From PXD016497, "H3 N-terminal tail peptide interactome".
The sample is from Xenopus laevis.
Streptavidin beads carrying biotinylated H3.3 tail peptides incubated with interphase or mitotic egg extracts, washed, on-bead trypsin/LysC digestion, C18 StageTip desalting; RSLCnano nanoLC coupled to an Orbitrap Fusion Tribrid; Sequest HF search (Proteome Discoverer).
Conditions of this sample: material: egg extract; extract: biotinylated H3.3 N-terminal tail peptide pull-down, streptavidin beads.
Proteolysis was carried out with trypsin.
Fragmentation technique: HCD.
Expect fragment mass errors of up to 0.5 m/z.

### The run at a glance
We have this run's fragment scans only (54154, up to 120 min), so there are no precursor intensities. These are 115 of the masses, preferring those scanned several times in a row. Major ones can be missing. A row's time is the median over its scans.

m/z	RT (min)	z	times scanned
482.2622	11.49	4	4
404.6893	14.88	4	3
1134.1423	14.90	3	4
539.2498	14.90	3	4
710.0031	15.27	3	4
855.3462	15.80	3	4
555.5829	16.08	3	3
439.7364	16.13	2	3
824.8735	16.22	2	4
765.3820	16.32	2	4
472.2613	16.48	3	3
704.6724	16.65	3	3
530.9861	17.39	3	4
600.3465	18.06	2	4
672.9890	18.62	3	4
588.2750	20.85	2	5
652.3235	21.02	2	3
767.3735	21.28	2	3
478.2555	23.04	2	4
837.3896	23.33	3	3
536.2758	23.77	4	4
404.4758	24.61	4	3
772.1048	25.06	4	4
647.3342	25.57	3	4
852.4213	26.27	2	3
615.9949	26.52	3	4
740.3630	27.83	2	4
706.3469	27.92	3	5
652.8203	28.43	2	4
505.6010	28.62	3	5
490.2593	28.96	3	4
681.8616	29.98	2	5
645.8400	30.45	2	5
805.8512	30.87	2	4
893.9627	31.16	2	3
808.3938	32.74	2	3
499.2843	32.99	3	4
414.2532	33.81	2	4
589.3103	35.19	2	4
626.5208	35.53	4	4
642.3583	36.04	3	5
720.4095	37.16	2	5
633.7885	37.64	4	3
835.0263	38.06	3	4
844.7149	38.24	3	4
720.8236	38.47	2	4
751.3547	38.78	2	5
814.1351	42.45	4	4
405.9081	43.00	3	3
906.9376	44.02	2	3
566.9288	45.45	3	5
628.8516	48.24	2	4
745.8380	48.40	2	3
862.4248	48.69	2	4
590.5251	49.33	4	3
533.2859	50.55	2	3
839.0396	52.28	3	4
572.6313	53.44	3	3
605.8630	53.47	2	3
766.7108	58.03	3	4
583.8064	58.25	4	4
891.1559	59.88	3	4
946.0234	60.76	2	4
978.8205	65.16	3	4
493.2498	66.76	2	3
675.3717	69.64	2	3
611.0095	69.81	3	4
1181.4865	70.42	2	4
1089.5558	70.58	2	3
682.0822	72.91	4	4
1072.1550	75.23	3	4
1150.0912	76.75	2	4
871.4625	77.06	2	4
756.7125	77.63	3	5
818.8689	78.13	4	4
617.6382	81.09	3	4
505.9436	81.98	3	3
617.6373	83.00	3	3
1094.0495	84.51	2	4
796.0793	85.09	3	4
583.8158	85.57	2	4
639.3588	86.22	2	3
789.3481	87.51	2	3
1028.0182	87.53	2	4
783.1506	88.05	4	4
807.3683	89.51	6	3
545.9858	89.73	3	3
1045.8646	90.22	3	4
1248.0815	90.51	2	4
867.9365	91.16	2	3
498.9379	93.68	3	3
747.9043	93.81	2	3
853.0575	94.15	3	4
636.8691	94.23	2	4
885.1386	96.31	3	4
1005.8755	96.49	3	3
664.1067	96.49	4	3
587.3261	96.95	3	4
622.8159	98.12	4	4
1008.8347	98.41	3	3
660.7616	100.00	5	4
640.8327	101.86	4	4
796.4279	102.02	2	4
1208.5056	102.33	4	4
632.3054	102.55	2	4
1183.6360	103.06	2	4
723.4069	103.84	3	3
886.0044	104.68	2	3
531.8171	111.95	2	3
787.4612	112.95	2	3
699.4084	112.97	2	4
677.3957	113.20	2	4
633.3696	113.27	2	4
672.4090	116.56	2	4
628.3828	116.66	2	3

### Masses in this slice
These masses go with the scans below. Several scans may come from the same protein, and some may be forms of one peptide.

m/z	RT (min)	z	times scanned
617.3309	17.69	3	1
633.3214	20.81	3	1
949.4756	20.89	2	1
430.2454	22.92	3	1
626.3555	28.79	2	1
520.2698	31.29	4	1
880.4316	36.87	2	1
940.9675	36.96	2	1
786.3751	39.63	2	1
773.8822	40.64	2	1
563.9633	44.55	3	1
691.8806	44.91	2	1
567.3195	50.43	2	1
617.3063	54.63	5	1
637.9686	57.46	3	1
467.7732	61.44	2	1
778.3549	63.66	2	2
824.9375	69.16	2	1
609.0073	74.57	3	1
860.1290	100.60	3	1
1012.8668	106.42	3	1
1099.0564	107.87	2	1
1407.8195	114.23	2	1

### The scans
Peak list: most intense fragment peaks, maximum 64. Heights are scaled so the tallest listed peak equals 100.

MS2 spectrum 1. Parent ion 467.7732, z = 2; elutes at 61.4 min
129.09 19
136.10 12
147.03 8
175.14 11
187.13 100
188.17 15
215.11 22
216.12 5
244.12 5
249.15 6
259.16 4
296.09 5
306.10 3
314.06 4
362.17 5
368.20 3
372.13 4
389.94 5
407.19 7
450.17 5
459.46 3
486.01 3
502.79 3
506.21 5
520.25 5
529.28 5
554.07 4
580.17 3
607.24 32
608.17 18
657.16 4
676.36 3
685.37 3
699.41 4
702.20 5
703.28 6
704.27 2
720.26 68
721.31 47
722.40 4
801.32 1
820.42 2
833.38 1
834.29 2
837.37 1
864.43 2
Peak annotations:
| m/z | ion |
|---|---|
| 175.14 | y1 +R |
| 407.19 | y3 +MT |
| 520.25 | y4 +L |
| 607.24 | y5 +S |
| 720.26 | y6 +L |
| 215.11 | b2 +TI |
| 259.16 | y2-NH3 |
| 703.28 | y6-NH3 |
| 187.13 | a2 |
| 704.27 | y6-NH3+i |
Rank 1: TILSLMTR - 0.95
Protein: ATP-citrate synthase (acly.L, Q5U5A8)

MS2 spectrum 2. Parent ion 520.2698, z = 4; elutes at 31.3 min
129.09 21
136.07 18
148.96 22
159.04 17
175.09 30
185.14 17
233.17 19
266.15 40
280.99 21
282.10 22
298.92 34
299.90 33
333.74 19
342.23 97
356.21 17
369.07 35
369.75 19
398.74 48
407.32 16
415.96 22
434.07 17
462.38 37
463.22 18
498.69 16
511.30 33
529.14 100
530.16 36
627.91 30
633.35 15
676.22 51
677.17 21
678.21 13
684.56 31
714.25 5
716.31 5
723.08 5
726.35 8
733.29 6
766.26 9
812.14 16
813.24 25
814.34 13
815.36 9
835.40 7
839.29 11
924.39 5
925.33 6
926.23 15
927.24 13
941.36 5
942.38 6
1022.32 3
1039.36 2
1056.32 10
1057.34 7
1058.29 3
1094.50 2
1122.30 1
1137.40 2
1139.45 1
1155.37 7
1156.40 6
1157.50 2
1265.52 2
Peak annotations:
| m/z | ion |
|---|---|
| 175.09 | y1 +R |
| 529.14 | y4 +PQE |
| 676.22 | y5 +F |
| 813.24 | y6 +H |
| 407.32 | y6^2 |
| 941.36 | y7 +Q |
| 1056.32 | y8 +D |
| 1155.37 | y9 +V |
| 627.91 | y10^2 +V |
| 684.56 | y11^2 +L |
| 356.21 | b6^2 |
| 462.38 | b8^2 +LV |
| 1022.32 | b9 +V |
| 1265.52 | b11 +DQ |
| 633.35 | b11^2 |
| 924.39 | y7-NH3 |
| 1039.36 | y8-NH3 |
| 434.07 | b4-NH3 |
| 766.26 | y12^2 or b13-H2O^2 |
| 136.07 | imm(Y) |
| 530.16 | y4+i |
| 677.17 | y5+i |
| 1057.34 | y8+i |
| 1156.40 | y9+i |
Rank 1: HAKNPYLVVDQHFPQER - 0.98
Protein: RNA-binding protein NOB1 (nob1.S, Q6VEU0)

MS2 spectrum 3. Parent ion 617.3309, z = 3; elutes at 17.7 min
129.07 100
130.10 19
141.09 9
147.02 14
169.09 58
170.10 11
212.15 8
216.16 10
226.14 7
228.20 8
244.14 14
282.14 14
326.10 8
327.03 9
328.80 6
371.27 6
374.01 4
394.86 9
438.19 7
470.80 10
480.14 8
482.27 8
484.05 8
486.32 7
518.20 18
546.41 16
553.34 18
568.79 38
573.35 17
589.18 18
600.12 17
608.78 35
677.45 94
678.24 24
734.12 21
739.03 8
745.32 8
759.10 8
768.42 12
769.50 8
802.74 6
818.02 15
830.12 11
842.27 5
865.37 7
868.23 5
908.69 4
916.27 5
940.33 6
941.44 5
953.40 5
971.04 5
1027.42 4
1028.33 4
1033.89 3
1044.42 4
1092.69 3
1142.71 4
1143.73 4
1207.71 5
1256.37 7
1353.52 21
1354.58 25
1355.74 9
Peak annotations:
| m/z | ion |
|---|---|
| 147.02 | y1 +K |
| 518.20 | y6 |
| 768.42 | y8 +LH |
| 940.33 | y10 +TA |
| 470.80 | y10^2 |
| 1027.42 | y11 +S |
| 1142.71 | y12 +D |
| 1256.37 | y13 +N |
| 1353.52 | y14 +P |
| 677.45 | y14^2 |
| 734.12 | y15^2 +I |
| 818.02 | y17^2 +PA |
| 216.16 | b2 +SK |
| 568.79 | b18^3 |
| 129.07 | y1-H2O |
| 480.14 | b5-NH3 |
| 589.18 | b12-H2O^2 |
Rank 1: SKPAIPNDSTALHGAATAK - 0.99
Protein: ATP-citrate synthase (acly.L, Q5U5A8)

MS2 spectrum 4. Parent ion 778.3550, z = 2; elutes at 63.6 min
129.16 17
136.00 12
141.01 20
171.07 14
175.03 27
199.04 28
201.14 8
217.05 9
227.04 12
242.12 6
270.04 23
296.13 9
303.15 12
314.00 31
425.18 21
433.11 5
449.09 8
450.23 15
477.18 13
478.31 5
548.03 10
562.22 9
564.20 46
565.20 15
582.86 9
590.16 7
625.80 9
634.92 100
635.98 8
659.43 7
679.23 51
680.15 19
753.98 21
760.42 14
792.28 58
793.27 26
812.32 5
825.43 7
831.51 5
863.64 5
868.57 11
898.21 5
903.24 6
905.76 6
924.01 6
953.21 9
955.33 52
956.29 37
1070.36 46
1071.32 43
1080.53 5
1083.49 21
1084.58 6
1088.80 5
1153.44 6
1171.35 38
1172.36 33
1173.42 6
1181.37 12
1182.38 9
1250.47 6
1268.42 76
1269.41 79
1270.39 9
Peak annotations:
| m/z | ion |
|---|---|
| 175.03 | y1 +R |
| 303.15 | y2 +Q |
| 450.23 | y3 +F |
| 564.20 | y4 +N |
| 679.23 | y5 +D |
| 792.28 | y6 +L |
| 955.33 | y7 +Y |
| 1070.36 | y8 +D |
| 1171.35 | y9 +T |
| 1268.42 | y10 +P |
| 634.92 | y10^2 |
| 433.11 | y3-NH3 |
| 1153.44 | y9-H2O |
| 1250.47 | y10-H2O |
| 625.80 | y10-H2O^2 |
| 141.01 | b2-H2O |
| 270.04 | b3-H2O |
| 136.00 | imm(Y) |
| 565.20 | y4+i |
| 680.15 | y5+i |
| 793.27 | y6+i |
| 956.29 | y7+i |
| 1172.36 | y9+i |
Rank 1: ASEPTDYLDNFQR - 0.99
Protein: Zygote arrest protein 2.L (zar2.L, K7SGN7)

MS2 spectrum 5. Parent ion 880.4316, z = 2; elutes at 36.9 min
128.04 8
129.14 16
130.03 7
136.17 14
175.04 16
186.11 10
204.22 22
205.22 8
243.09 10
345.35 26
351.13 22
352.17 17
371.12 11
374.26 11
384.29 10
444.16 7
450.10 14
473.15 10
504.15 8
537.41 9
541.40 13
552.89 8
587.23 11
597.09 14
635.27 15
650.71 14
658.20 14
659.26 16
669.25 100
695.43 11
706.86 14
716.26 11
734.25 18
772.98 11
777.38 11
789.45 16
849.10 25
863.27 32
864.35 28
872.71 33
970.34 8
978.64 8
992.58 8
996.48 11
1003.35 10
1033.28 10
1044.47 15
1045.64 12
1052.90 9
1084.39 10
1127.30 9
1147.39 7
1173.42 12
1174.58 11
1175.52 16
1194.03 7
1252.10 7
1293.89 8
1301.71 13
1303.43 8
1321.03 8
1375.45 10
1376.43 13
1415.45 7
Peak annotations:
| m/z | ion |
|---|---|
| 204.22 | y2 +GK |
| 351.13 | y3 +F |
| 450.10 | y4 +V |
| 597.09 | y5 +F |
| 872.71 | y8 +STS |
| 1044.47 | y10 +TA |
| 1173.42 | y11 +E |
| 1301.71 | y12 +K |
| 345.35 | b3 +TDQ |
| 587.23 | b5 +NK |
| 716.26 | b6 +E |
| 129.14 | y1-H2O |
| 186.11 | y2-H2O |
| 789.45 | a7 |
| 1045.64 | y10+i |
| 1174.58 | y11+i |
Rank 1: TDQNKETASTSFVFGK - 0.99
Protein: Nuclear pore complex protein Nup153 (nup153, Q640Z6)

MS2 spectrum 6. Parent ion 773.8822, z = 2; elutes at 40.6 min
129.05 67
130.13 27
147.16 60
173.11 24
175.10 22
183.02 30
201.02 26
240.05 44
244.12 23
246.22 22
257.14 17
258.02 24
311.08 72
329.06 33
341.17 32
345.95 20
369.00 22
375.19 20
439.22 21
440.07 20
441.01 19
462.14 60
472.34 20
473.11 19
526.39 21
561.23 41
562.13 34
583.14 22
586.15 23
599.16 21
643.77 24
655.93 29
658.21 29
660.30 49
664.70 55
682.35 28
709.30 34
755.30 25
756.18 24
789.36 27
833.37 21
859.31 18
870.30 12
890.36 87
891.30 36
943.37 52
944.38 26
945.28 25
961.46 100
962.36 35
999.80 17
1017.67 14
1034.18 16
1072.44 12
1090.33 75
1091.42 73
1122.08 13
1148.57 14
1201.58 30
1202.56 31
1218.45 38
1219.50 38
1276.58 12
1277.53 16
Peak annotations:
| m/z | ion |
|---|---|
| 147.16 | y1 +K |
| 246.22 | y2 +V |
| 375.19 | y3 +E |
| 462.14 | y4 +S |
| 561.23 | y5 +V |
| 660.30 | y6 +V |
| 789.36 | y7 +E |
| 890.36 | y8 +T |
| 961.46 | y9 +A |
| 1090.33 | y10 +E |
| 1218.45 | y11 +Q |
| 709.30 | y13^2 +AQ |
| 201.02 | b2 +EA |
| 329.06 | b3 +Q |
| 586.15 | b5 +QE |
| 129.05 | y1-H2O |
| 472.34 | y9-H2O^2 |
| 1072.44 | y10-H2O |
| 183.02 | b2-H2O |
| 311.08 | b3-H2O |
| 439.22 | b4-H2O |
| 870.30 | b8-NH3 |
| 173.11 | a2 |
| 859.31 | a8 |
| 891.30 | y8+i |
| 962.36 | y9+i |
Rank 1: EAQQEATEVVSEVK - 0.99
Protein: Nucleolar protein 56 (nop56.L, Q90W60)

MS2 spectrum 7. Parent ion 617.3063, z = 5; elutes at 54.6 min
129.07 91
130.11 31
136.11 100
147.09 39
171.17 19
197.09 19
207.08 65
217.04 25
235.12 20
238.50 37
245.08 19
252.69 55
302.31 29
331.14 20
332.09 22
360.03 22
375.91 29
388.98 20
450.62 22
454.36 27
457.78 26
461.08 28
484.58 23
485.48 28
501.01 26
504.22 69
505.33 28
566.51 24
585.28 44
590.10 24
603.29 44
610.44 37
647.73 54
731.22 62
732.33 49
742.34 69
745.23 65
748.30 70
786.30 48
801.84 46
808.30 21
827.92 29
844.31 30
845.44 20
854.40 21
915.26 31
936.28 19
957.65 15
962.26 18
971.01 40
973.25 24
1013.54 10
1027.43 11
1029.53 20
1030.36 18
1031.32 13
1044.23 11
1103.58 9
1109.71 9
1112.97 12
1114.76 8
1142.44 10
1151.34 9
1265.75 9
Peak annotations:
| m/z | ion |
|---|---|
| 147.09 | y1 +K |
| 245.08 | y4^2 +RGE |
| 731.22 | y6 +LE |
| 844.31 | y7 +I |
| 915.26 | y8 +A |
| 1029.53 | y9 +N |
| 1142.44 | y10 +I |
| 801.84 | y14^2 |
| 504.22 | b5 |
| 252.69 | b5^2 |
| 603.29 | b6 +V |
| 302.31 | b6^2 |
| 375.91 | b7^2 +F |
| 1151.34 | b11 |
| 971.01 | b18^2 |
| 647.73 | b18^3 |
| 1027.43 | b19^2 +I |
| 129.07 | y1-H2O |
| 585.28 | b6-H2O |
| 505.33 | b5+i |
| 845.44 | y7+i |
Rank 1: HGATHVFASKDSEITDEDINAILERGEK - 0.99
Protein: SWI/SNF-related matrix-associated actin-dependent regulator of chromatin subfamily A member 5 (XELAEV_18000122mg, A0AA97PYP6)

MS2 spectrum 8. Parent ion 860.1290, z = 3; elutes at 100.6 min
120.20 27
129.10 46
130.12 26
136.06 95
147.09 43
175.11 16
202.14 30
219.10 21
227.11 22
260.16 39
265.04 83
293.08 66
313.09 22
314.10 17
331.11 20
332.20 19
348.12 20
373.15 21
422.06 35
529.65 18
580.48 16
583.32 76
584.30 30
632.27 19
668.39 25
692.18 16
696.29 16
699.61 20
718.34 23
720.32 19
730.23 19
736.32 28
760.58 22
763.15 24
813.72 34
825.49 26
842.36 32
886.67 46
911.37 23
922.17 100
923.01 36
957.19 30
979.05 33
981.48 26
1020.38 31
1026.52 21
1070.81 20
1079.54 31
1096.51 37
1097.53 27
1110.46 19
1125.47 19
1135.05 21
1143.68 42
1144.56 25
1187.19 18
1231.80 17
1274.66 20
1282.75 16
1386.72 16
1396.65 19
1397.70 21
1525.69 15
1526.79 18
Peak annotations:
| m/z | ion |
|---|---|
| 147.09 | y1 +K |
| 260.16 | y2 +L |
| 373.15 | y3 +I |
| 583.32 | y5 +PL |
| 1096.51 | y10 |
| 1282.75 | y12 +SV |
| 886.67 | y16^2 |
| 922.17 | y17^2 +A |
| 979.05 | y18^2 +I |
| 1079.54 | y20^2 +SN |
| 1143.68 | y21^2 +E |
| 293.08 | b2 +YE |
| 422.06 | b3 +E |
| 736.32 | b6 +SNI |
| 692.18 | b12^2 |
| 129.10 | y1-H2O |
| 1026.52 | y19-H2O^2 |
| 718.34 | b6-H2O |
| 825.49 | b15-H2O^2 |
| 265.04 | a2 |
| 136.06 | imm(Y) |
| 584.30 | y5+i |
| 1097.53 | y10+i |
Rank 1: YEESNIAFVENSVANSKLPLILK - 0.99
Protein: protein-histidine N-methyltransferase (setd3.L, A0A1L8F9M7)

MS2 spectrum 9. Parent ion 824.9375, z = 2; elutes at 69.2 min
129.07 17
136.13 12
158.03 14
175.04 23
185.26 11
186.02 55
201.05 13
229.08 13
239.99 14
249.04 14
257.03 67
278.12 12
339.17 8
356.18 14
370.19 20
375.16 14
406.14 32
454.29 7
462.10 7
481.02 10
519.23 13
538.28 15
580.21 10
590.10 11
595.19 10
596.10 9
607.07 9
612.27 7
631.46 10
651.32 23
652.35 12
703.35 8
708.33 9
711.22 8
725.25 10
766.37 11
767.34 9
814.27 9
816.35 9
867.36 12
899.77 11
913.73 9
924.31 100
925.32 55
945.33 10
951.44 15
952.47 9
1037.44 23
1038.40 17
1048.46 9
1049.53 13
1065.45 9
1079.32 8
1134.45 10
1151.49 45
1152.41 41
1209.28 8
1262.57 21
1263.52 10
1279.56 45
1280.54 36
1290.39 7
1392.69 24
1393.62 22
Peak annotations:
| m/z | ion |
|---|---|
| 175.04 | y1 +R |
| 375.16 | y3 +TV |
| 538.28 | y4 +Y |
| 651.32 | y5 +I |
| 766.37 | y6 +D |
| 867.36 | y7 +T |
| 924.31 | y8 +G |
| 1037.44 | y9 +I |
| 519.23 | y9^2 |
| 1151.49 | y10 +N |
| 1279.56 | y11 +Q |
| 1392.69 | y12 +L |
| 186.02 | b2 +NA |
| 257.03 | b3 +A |
| 370.19 | b4 +L |
| 612.27 | b6 +QN |
| 725.25 | b7 +I |
| 1262.57 | y11-NH3 |
| 239.99 | b3-NH3 |
| 595.19 | b6-NH3 |
| 708.33 | b7-NH3 |
| 229.08 | a3 |
| 158.03 | a2 or y1-NH3 |
| 136.13 | imm(Y) |
| 652.35 | y5+i |
| 925.32 | y8+i |
| 1038.40 | y9+i |
| 1152.41 | y10+i |
| 1263.52 | y11-NH3+i |
| 1280.54 | y11+i |
| 1393.62 | y12+i |
Rank 1: NAALQNIGTDIYTVR - 0.99
Protein: RNA-binding protein NOB1 (nob1.S, Q6VEU0)

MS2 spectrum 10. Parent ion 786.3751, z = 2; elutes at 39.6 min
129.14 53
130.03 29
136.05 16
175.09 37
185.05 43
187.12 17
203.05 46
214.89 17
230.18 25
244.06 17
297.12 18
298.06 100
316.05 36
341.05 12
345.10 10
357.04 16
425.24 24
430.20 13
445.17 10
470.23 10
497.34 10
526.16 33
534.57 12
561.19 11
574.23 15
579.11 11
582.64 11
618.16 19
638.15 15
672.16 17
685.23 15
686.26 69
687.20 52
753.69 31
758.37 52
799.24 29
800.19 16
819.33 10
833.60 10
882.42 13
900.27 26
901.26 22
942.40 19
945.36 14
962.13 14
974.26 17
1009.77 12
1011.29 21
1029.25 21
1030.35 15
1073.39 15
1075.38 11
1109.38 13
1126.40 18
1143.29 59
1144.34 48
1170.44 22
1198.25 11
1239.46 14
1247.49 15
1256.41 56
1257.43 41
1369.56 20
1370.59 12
Peak annotations:
| m/z | ion |
|---|---|
| 297.12 | y2 +DY |
| 425.24 | y3 +K |
| 526.16 | y4 +T |
| 799.24 | y7 +GSE |
| 900.27 | y8 +T |
| 1029.25 | y9 +E |
| 1143.29 | y10 +N |
| 1256.41 | y11 +L |
| 1369.56 | y12 +I |
| 685.23 | y12^2 |
| 203.05 | b2 +TT |
| 316.05 | b3 +I |
| 672.16 | b6 +LNE |
| 638.15 | y5-NH3 |
| 1011.29 | y9-H2O |
| 1239.46 | y11-NH3 |
| 185.05 | b2-H2O |
| 298.06 | b3-H2O |
| 175.09 | a2 |
| 136.05 | imm(Y) |
| 800.19 | y7+i |
| 1030.35 | y9+i |
| 1144.34 | y10+i |
| 1257.43 | y11+i |
| 1370.59 | y12+i |
Rank 1: TTILNETGSETKDY - 0.99
Protein: Glutamine synthetase (glul, P51121)

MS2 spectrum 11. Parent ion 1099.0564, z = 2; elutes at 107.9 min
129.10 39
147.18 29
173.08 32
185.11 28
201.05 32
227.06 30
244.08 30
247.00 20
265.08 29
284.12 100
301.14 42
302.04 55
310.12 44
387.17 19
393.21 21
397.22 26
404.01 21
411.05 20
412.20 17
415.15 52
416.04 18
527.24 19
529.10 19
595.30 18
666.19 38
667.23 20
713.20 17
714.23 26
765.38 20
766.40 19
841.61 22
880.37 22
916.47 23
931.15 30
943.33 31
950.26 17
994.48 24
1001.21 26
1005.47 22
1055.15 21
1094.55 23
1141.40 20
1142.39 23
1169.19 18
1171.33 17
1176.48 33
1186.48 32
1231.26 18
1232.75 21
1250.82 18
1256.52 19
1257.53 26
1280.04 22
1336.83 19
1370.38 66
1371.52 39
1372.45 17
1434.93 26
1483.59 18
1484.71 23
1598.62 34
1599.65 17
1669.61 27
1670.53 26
Peak annotations:
| m/z | ion |
|---|---|
| 310.12 | y2 +YK |
| 666.19 | y5 +NEI |
| 765.38 | y6 +V |
| 880.37 | y7 +D |
| 994.48 | y8 +N |
| 1141.40 | y9 +F |
| 1256.52 | y10 +D |
| 1370.38 | y11 +N |
| 1483.59 | y12 +I |
| 1598.62 | y13 +D |
| 1669.61 | y14 +A |
| 302.04 | b3 +TTV |
| 415.15 | b4 +L |
| 714.23 | b7 +LAD |
| 129.10 | y1-H2O |
| 185.11 | b2-H2O |
| 284.12 | b3-H2O |
| 397.22 | b4-H2O |
| 1186.48 | b11-NH3 |
| 387.17 | a4 |
| 416.04 | b4+i |
| 667.23 | y5+i |
| 1371.52 | y11+i |
| 1599.65 | y13+i |
| 1670.53 | y14+i |
Rank 1: TTVLLADINDFNDVNEIYK - 0.99
Protein: 2-iminobutanoate/2-iminopropanoate deaminase (rida.L, Q6NTT0)

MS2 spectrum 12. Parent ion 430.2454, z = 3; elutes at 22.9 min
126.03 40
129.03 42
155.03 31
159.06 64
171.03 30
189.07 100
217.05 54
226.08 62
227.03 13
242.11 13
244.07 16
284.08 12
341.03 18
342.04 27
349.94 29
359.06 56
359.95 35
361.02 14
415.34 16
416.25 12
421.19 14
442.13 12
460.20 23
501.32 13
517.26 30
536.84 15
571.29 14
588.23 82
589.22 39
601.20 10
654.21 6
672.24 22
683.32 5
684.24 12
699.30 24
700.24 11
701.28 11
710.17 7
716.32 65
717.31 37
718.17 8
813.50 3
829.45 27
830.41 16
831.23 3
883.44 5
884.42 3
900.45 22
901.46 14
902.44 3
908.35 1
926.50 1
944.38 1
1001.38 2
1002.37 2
Peak annotations:
| m/z | ion |
|---|---|
| 416.25 | y3 +LRK |
| 517.26 | y4 +T |
| 588.23 | y5 +A |
| 716.32 | y6 +Q |
| 359.06 | y6^2 |
| 829.45 | y7 +L |
| 415.34 | y7^2 |
| 900.45 | y8 +A |
| 501.32 | y9^2 +T |
| 536.84 | y10^2 +A |
| 601.20 | y11^2 +E |
| 217.05 | b2 +SE |
| 460.20 | b5 +ATA |
| 129.03 | y1-H2O |
| 571.29 | y5-NH3 |
| 699.30 | y6-NH3 |
| 883.44 | y8-NH3 |
| 442.13 | b5-H2O |
| 683.32 | b7-H2O |
| 684.24 | b7-NH3 |
| 342.04 | b7-H2O^2 |
| 189.07 | a2 |
| 589.22 | y5+i |
| 700.24 | y6-NH3+i |
| 717.31 | y6+i |
| 830.41 | y7+i |
| 884.42 | y8-NH3+i |
| 901.46 | y8+i |
Rank 1: SEATALQATLRK - 0.99
Protein: Transforming acidic coiled-coil-containing protein 3 (tacc3, Q9PTG8)

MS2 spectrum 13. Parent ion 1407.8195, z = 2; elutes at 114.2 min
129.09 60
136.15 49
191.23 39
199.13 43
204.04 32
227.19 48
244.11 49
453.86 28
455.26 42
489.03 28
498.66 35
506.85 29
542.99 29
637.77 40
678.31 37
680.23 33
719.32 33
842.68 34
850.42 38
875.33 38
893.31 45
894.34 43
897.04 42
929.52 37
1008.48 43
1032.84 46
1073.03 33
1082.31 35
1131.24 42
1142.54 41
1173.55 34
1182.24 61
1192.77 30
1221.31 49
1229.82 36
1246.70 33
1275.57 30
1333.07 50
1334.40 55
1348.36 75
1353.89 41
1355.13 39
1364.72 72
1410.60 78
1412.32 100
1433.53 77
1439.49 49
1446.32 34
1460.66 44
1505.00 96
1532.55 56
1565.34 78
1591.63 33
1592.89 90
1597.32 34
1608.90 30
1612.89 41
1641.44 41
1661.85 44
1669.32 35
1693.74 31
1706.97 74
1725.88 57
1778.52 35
Peak annotations: -
Rank 1: unassigned

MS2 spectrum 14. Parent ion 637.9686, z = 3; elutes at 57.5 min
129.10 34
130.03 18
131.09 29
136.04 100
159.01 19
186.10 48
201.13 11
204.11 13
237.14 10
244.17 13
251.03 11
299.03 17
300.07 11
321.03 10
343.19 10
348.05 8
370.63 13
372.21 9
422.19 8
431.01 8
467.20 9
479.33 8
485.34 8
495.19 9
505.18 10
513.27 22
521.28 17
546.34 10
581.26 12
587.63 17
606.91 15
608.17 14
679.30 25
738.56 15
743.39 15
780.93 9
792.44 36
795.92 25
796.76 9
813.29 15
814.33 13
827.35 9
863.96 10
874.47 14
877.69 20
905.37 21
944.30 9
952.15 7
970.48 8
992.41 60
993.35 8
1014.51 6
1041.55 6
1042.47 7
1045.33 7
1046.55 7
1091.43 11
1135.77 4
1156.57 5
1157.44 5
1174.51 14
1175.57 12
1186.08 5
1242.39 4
Peak annotations:
| m/z | ion |
|---|---|
| 513.27 | y4 |
| 944.30 | y7 +MHY |
| 1045.33 | y8 +T |
| 1174.51 | y9 +E |
| 587.63 | y9^2 |
| 738.56 | y12^2 +STI |
| 795.92 | y13^2 +D |
| 877.69 | y14^2 +Y |
| 159.01 | b2 +SA |
| 495.19 | y4-H2O |
| 1156.57 | y9-H2O |
| 1157.44 | y9-NH3 |
| 131.09 | a2 |
| 813.29 | y6 or b14^2 |
| 136.04 | imm(Y) |
| 1175.57 | y9+i |
Rank 1: SAYDSTIETMHYPQIR - 0.90
Protein: a variant or close relative of ATP-citrate synthase (acly.L, Q5U5A8)

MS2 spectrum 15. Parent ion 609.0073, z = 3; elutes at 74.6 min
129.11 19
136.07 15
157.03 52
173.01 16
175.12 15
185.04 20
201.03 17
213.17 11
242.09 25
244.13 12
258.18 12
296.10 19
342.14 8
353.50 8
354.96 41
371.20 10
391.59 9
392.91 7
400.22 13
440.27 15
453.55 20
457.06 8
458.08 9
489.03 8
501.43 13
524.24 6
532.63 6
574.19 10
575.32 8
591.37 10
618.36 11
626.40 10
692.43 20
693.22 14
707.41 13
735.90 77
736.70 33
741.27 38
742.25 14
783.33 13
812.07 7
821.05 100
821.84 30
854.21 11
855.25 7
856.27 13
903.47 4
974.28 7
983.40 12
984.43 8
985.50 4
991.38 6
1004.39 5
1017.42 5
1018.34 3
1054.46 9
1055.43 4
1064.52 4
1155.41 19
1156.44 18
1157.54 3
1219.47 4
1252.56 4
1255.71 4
Peak annotations:
| m/z | ion |
|---|---|
| 175.12 | y1 +R |
| 400.22 | y3 +KP |
| 258.18 | y4^2 +D |
| 741.27 | y6 +PE |
| 371.20 | y6^2 |
| 983.40 | y8 +EL |
| 1054.46 | y9 +A |
| 1155.41 | y10 +T |
| 856.27 | y16^2 |
| 201.03 | b2 +LS |
| 591.37 | b12^2 |
| 157.03 | y1-H2O |
| 296.10 | b3-H2O |
| 173.01 | a2 |
| 742.25 | y6+i |
| 984.43 | y8+i |
| 1055.43 | y9+i |
Rank 1: LSLVSAVTAELPEDKPR - 0.99
Protein: Queuine tRNA-ribosyltransferase accessory subunit 2 (qtrt2, Q6DF96)

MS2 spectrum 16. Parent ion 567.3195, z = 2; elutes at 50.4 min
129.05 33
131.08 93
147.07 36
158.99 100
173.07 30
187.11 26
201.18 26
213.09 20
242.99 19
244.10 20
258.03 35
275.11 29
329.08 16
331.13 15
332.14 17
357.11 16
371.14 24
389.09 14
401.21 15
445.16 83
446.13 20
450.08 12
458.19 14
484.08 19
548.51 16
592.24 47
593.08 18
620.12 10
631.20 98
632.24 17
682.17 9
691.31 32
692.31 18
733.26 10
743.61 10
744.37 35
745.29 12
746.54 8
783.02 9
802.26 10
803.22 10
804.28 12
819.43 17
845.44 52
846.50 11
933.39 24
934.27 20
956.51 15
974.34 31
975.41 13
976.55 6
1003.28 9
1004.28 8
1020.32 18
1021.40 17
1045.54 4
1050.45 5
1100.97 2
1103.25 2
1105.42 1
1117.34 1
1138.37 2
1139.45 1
Peak annotations:
| m/z | ion |
|---|---|
| 147.07 | y1 +K |
| 331.13 | y3 +AL |
| 445.16 | y4 +N |
| 592.24 | y5 +F |
| 691.31 | y6 +V |
| 819.43 | y7 +Q |
| 933.39 | y8 +N |
| 1020.32 | y9 +S |
| 201.18 | b2 +LS |
| 129.05 | y1-H2O |
| 242.99 | y2-NH3 |
| 173.07 | a2 |
| 446.13 | y4+i |
| 593.08 | y5+i |
| 692.31 | y6+i |
Rank 1: LSNQVFNALK - 0.99
Protein: Serine/threonine-protein kinase RIO3 (riok3.S, Q6PAA2)

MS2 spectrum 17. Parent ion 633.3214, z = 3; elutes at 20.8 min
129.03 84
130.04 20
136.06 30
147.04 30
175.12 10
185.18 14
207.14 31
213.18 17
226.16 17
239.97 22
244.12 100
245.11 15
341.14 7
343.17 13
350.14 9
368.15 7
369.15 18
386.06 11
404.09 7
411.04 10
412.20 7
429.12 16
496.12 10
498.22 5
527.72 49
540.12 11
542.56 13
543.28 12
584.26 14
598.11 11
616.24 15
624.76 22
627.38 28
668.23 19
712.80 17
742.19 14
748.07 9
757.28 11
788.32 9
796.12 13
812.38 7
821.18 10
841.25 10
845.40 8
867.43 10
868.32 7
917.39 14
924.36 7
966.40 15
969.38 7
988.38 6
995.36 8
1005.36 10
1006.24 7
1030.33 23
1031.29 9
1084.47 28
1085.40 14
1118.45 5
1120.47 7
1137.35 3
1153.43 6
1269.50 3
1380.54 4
Peak annotations:
| m/z | ion |
|---|---|
| 147.04 | y1 +K |
| 244.12 | y2 +P |
| 343.17 | y3 +V |
| 527.72 | y5 +AI |
| 1084.47 | y10 |
| 542.56 | y10^2 |
| 757.28 | y14^2 |
| 821.18 | y15^2 +Q |
| 386.06 | b3 +QEQ |
| 129.03 | y1-H2O |
| 226.16 | y2-H2O |
| 969.38 | y9-H2O |
| 748.07 | y14-H2O^2 |
| 239.97 | b2-H2O |
| 368.15 | b3-H2O |
| 369.15 | b3-NH3 |
| 496.12 | b4-H2O |
| 668.23 | b6-H2O |
| 712.80 | b13-H2O^2 |
| 867.43 | b16-H2O^2 |
| 598.11 | b5-NH3 or y11-H2O^2 |
| 627.38 | p-H2O^3 |
| 1085.40 | y10+i |
Rank 1: QEQQTAKPSEDEAIVPK - 0.90
Protein: Transforming acidic coiled-coil-containing protein 3 (tacc3, Q9PTG8)

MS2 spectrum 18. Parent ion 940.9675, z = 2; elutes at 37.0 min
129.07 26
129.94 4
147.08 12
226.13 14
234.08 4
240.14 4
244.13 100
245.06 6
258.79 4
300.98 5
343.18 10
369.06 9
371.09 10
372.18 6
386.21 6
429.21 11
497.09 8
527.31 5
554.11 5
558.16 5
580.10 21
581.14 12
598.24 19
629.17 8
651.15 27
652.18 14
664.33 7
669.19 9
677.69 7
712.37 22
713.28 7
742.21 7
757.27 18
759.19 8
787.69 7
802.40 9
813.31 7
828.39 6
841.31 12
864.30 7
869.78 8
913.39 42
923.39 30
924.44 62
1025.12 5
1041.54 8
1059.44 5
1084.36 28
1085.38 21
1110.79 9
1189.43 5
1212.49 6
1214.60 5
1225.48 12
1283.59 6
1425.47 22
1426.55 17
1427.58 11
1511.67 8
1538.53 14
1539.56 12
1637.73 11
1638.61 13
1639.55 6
Compared with scan 17, the neutral mass is about 17.02 Da lighter. Shared peaks include that scan's y1, y2, y3 and y5. Moved by the same mass: that scan's b3 to 369.06.
Peak annotations:
| m/z | ion |
|---|---|
| 147.08 | y1 +K |
| 244.13 | y2 +P |
| 343.18 | y3 +V |
| 527.31 | y5 +AI |
| 1212.49 | y11 |
| 1283.59 | y12 +A |
| 369.06 | b3 +(-17.03)-QEQ |
| 497.09 | b4 +Q |
| 598.24 | b5 +T |
| 669.19 | b6 +A |
| 1225.48 | b11 |
| 1425.47 | b13 +EA |
| 1538.53 | b14 +I |
| 1637.73 | b15 +V |
| 129.07 | y1-H2O |
| 226.13 | y2-H2O |
| 580.10 | b5-H2O |
| 651.15 | b6-H2O |
| 1426.55 | b13+i |
| 1539.56 | b14+i |
| 1638.61 | b15+i |
Rank 1: (-17.03)-QEQQTAKPSEDEAIVPK - 0.99
Protein: Transforming acidic coiled-coil-containing protein 3 (tacc3, Q9PTG8)

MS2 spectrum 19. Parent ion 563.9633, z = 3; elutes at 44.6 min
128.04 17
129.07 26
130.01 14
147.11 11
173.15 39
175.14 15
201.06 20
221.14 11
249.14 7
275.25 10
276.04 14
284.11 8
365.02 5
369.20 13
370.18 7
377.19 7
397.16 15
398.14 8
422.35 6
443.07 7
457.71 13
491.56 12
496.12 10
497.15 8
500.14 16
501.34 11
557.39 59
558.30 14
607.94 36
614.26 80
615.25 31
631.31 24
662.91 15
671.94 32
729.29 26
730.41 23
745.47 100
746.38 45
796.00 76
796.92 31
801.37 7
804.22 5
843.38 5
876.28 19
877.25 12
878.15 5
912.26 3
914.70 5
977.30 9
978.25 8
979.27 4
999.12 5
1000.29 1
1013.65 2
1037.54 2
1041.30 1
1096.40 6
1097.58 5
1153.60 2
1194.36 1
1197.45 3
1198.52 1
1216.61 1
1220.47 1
Peak annotations:
| m/z | ion |
|---|---|
| 175.14 | y1 +R |
| 614.26 | y5 |
| 729.29 | y6 +D |
| 443.07 | y7^2 +R |
| 557.39 | y9^2 +PM |
| 607.94 | y10^2 +T |
| 671.94 | y11^2 +Q |
| 745.47 | y12^2 +F |
| 796.00 | y13^2 +T |
| 201.06 | b2 +VT |
| 1096.40 | y9-NH3 |
| 1197.45 | y10-NH3 |
| 662.91 | y11-H2O^2 |
| 173.15 | a2 |
| 615.25 | y5+i |
| 1097.58 | y9-NH3+i |
| 1198.52 | y10-NH3+i |
Rank 1: VTFQTPMRDPQTLR - 0.99
Protein: Transforming acidic coiled-coil-containing protein 3 (tacc3, Q9PTG8)

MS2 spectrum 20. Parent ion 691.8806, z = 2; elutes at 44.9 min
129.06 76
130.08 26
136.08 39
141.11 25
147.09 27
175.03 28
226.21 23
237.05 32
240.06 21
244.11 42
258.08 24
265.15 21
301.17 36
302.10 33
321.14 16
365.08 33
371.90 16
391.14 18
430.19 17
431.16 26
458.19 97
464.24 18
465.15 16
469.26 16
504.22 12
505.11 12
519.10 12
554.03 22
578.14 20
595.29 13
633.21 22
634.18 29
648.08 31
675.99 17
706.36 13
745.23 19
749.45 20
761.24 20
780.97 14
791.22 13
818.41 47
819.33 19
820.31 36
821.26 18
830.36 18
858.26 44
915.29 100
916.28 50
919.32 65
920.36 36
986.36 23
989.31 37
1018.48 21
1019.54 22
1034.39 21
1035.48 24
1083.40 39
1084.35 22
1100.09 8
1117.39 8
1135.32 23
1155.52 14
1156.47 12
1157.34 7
Peak annotations:
| m/z | ion |
|---|---|
| 175.03 | y1 +R |
| 820.31 | y8 |
| 919.32 | y9 +V |
| 1018.48 | y10 +V |
| 1155.52 | y11 +H |
| 578.14 | y11^2 |
| 365.08 | b3 +VQH |
| 464.24 | b4 +V |
| 634.18 | y6 or b6 |
| 821.26 | y8+i |
| 920.36 | y9+i |
| 1156.47 | y11+i |
Rank 1: VQHVVADAGAFLR - 0.99
Protein: RNA-binding protein NOB1 (nob1.S, Q6VEU0)

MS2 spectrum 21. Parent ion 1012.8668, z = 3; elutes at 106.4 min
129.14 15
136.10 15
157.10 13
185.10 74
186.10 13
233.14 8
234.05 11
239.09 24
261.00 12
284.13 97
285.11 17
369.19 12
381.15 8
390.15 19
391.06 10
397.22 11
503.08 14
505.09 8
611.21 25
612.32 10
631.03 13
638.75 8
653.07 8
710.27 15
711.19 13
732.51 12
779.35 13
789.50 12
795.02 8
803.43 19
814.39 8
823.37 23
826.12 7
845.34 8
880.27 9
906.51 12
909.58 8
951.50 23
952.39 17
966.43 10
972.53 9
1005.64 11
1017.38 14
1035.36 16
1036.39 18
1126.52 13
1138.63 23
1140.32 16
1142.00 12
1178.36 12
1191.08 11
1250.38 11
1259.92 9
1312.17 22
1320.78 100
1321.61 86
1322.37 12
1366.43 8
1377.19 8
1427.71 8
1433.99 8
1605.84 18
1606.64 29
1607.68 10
Peak annotations:
| m/z | ion |
|---|---|
| 234.05 | y2 +SK |
| 381.15 | y3 +F |
| 611.21 | y5 +TE |
| 710.27 | y6 +V |
| 823.37 | y7 +L |
| 951.50 | y8 +Q |
| 1605.84 | y14 |
| 803.43 | y14^2 |
| 1005.64 | y17^2 +FKE |
| 1126.52 | y19^2 +LQ |
| 1191.08 | y20^2 +E |
| 1320.78 | y22^2 +PY |
| 1377.19 | y23^2 +L |
| 185.10 | b2 +LA |
| 284.13 | b3 +V |
| 397.22 | b4 +L |
| 129.14 | y1-H2O |
| 157.10 | a2 |
| 369.19 | a4 |
| 136.10 | imm(Y) |
| 612.32 | y5+i |
| 952.39 | y8+i |
Rank 1: LAVLPYELQFKEPNSENIQLVTEFSK - 0.99
Protein: RNA-binding protein NOB1 (nob1.S, Q6VEU0)

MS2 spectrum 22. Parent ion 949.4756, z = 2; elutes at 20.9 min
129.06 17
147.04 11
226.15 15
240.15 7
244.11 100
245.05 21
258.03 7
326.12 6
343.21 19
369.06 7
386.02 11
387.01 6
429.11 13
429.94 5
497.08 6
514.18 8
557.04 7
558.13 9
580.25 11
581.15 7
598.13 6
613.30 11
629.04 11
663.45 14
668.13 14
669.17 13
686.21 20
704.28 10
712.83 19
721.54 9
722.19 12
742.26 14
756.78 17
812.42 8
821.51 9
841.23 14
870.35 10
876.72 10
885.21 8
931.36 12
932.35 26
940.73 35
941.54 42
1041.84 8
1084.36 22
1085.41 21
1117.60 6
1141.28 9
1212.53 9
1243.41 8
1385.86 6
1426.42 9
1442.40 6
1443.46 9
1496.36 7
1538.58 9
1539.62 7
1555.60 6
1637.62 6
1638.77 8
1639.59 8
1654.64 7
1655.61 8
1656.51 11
The same neutral mass as scan 17, at another charge and at about the same time. Recurring here: that scan's b3, y1, y2, y3, y10 and y14^2.
Peak annotations:
| m/z | ion |
|---|---|
| 147.04 | y1 +K |
| 244.11 | y2 +P |
| 343.21 | y3 +V |
| 1084.36 | y10 |
| 1212.53 | y11 +K |
| 756.78 | y14^2 +QTA |
| 258.03 | b2 +QE |
| 386.02 | b3 +Q |
| 514.18 | b4 +Q |
| 686.21 | b6 +TA |
| 1442.40 | b13 |
| 1555.60 | b14 +I |
| 1654.64 | b15 +V |
| 129.06 | y1-H2O |
| 226.15 | y2-H2O |
| 326.12 | y3-NH3 |
| 240.15 | b2-H2O |
| 369.06 | b3-NH3 |
| 497.08 | b4-NH3 |
| 598.13 | b5-NH3 |
| 668.13 | b6-H2O |
| 1538.58 | b14-NH3 |
| 1637.62 | b15-NH3 |
| 940.73 | p-H2O^2 |
| 1539.62 | b14-NH3+i |
| 1638.77 | b15-NH3+i |
| 1655.61 | b15+i |
Rank 1: QEQQTAKPSEDEAIVPK - 0.99
Protein: Transforming acidic coiled-coil-containing protein 3 (tacc3, Q9PTG8)

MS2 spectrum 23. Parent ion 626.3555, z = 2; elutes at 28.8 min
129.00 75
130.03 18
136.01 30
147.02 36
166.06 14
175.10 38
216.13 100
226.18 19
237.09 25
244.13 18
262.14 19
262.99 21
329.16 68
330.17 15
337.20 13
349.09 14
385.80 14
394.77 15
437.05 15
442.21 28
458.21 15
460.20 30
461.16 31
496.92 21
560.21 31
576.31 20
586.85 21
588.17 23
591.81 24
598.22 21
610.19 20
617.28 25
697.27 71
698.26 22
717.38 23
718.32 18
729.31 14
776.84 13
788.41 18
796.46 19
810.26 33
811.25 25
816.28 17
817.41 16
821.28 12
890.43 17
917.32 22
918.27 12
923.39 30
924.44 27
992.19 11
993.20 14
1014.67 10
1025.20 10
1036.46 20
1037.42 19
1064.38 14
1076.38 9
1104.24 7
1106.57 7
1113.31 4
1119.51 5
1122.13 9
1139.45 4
Peak annotations:
| m/z | ion |
|---|---|
| 147.02 | y1 +K |
| 262.14 | y2 +D |
| 461.16 | y4 +AQ |
| 560.21 | y5 +V |
| 697.27 | y6 +H |
| 349.09 | y6^2 |
| 810.26 | y7 +I |
| 923.39 | y8 +L |
| 1036.46 | y9 +L |
| 216.13 | b2 +SQ |
| 329.16 | b3 +L |
| 442.21 | b4 +L |
| 129.00 | y1-H2O |
| 617.28 | p-H2O^2 |
| 698.26 | y6+i |
Rank 1: SQLLIHVAQDK - 0.99
Protein: ATP-citrate synthase (acly.L, Q5U5A8)

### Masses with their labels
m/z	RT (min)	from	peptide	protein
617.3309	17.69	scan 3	SKPAIPNDSTALHGAATAK	acly.L
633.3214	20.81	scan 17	QEQQTAKPSEDEAIVPK	tacc3
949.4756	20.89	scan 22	QEQQTAKPSEDEAIVPK	tacc3
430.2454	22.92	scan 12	SEATALQATLRK	tacc3
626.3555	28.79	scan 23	SQLLIHVAQDK	acly.L
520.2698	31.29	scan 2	HAKNPYLVVDQHFPQER	nob1.S
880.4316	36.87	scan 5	TDQNKETASTSFVFGK	nup153
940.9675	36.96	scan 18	(-17.03)-QEQQTAKPSEDEAIVPK	tacc3
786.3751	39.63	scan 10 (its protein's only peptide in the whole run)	TTILNETGSETKDY	glul (rests on one peptide)
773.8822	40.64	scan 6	EAQQEATEVVSEVK	nop56.L
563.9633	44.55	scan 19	VTFQTPMRDPQTLR	tacc3
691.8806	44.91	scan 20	VQHVVADAGAFLR	nob1.S
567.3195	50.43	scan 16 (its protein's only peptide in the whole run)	LSNQVFNALK	riok3.S (rests on one peptide)
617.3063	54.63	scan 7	HGATHVFASKDSEITDEDINAILERGEK	SWI/SNF-related matrix-associated actin-dependent regulator of chromatin subfamily A member 5 (A0AA97PYP6)
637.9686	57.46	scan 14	SAYDSTIETMHYPQIR	a variant or close relative of acly.L
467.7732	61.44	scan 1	TILSLMTR	acly.L
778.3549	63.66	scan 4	ASEPTDYLDNFQR	zar2.L
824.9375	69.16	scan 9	NAALQNIGTDIYTVR	nob1.S
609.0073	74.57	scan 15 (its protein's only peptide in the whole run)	LSLVSAVTAELPEDKPR	qtrt2 (rests on one peptide)
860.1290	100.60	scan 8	YEESNIAFVENSVANSKLPLILK	setd3.L
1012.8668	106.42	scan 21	LAVLPYELQFKEPNSENIQLVTEFSK	nob1.S
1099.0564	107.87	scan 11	TTVLLADINDFNDVNEIYK	rida.L
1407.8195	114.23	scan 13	unlabelled	-

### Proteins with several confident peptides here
- Scans 1, 3, 14 and 23: 4 peptides of ATP-citrate synthase (acly.L, Q5U5A8) or of its close relatives.
- Scans 2, 9, 20 and 21: 4 peptides of RNA-binding protein NOB1 (nob1.S, Q6VEU0). These scans cover residues 13-40, 55-80 and 364-380 of its 442 residues.
- Scans 12, 17, 18, 19 and 22: 3 peptides of Transforming acidic coiled-coil-containing protein 3 (tacc3, Q9PTG8). These scans cover residues 54-67, 409-425 and 884-895 of its 931 residues.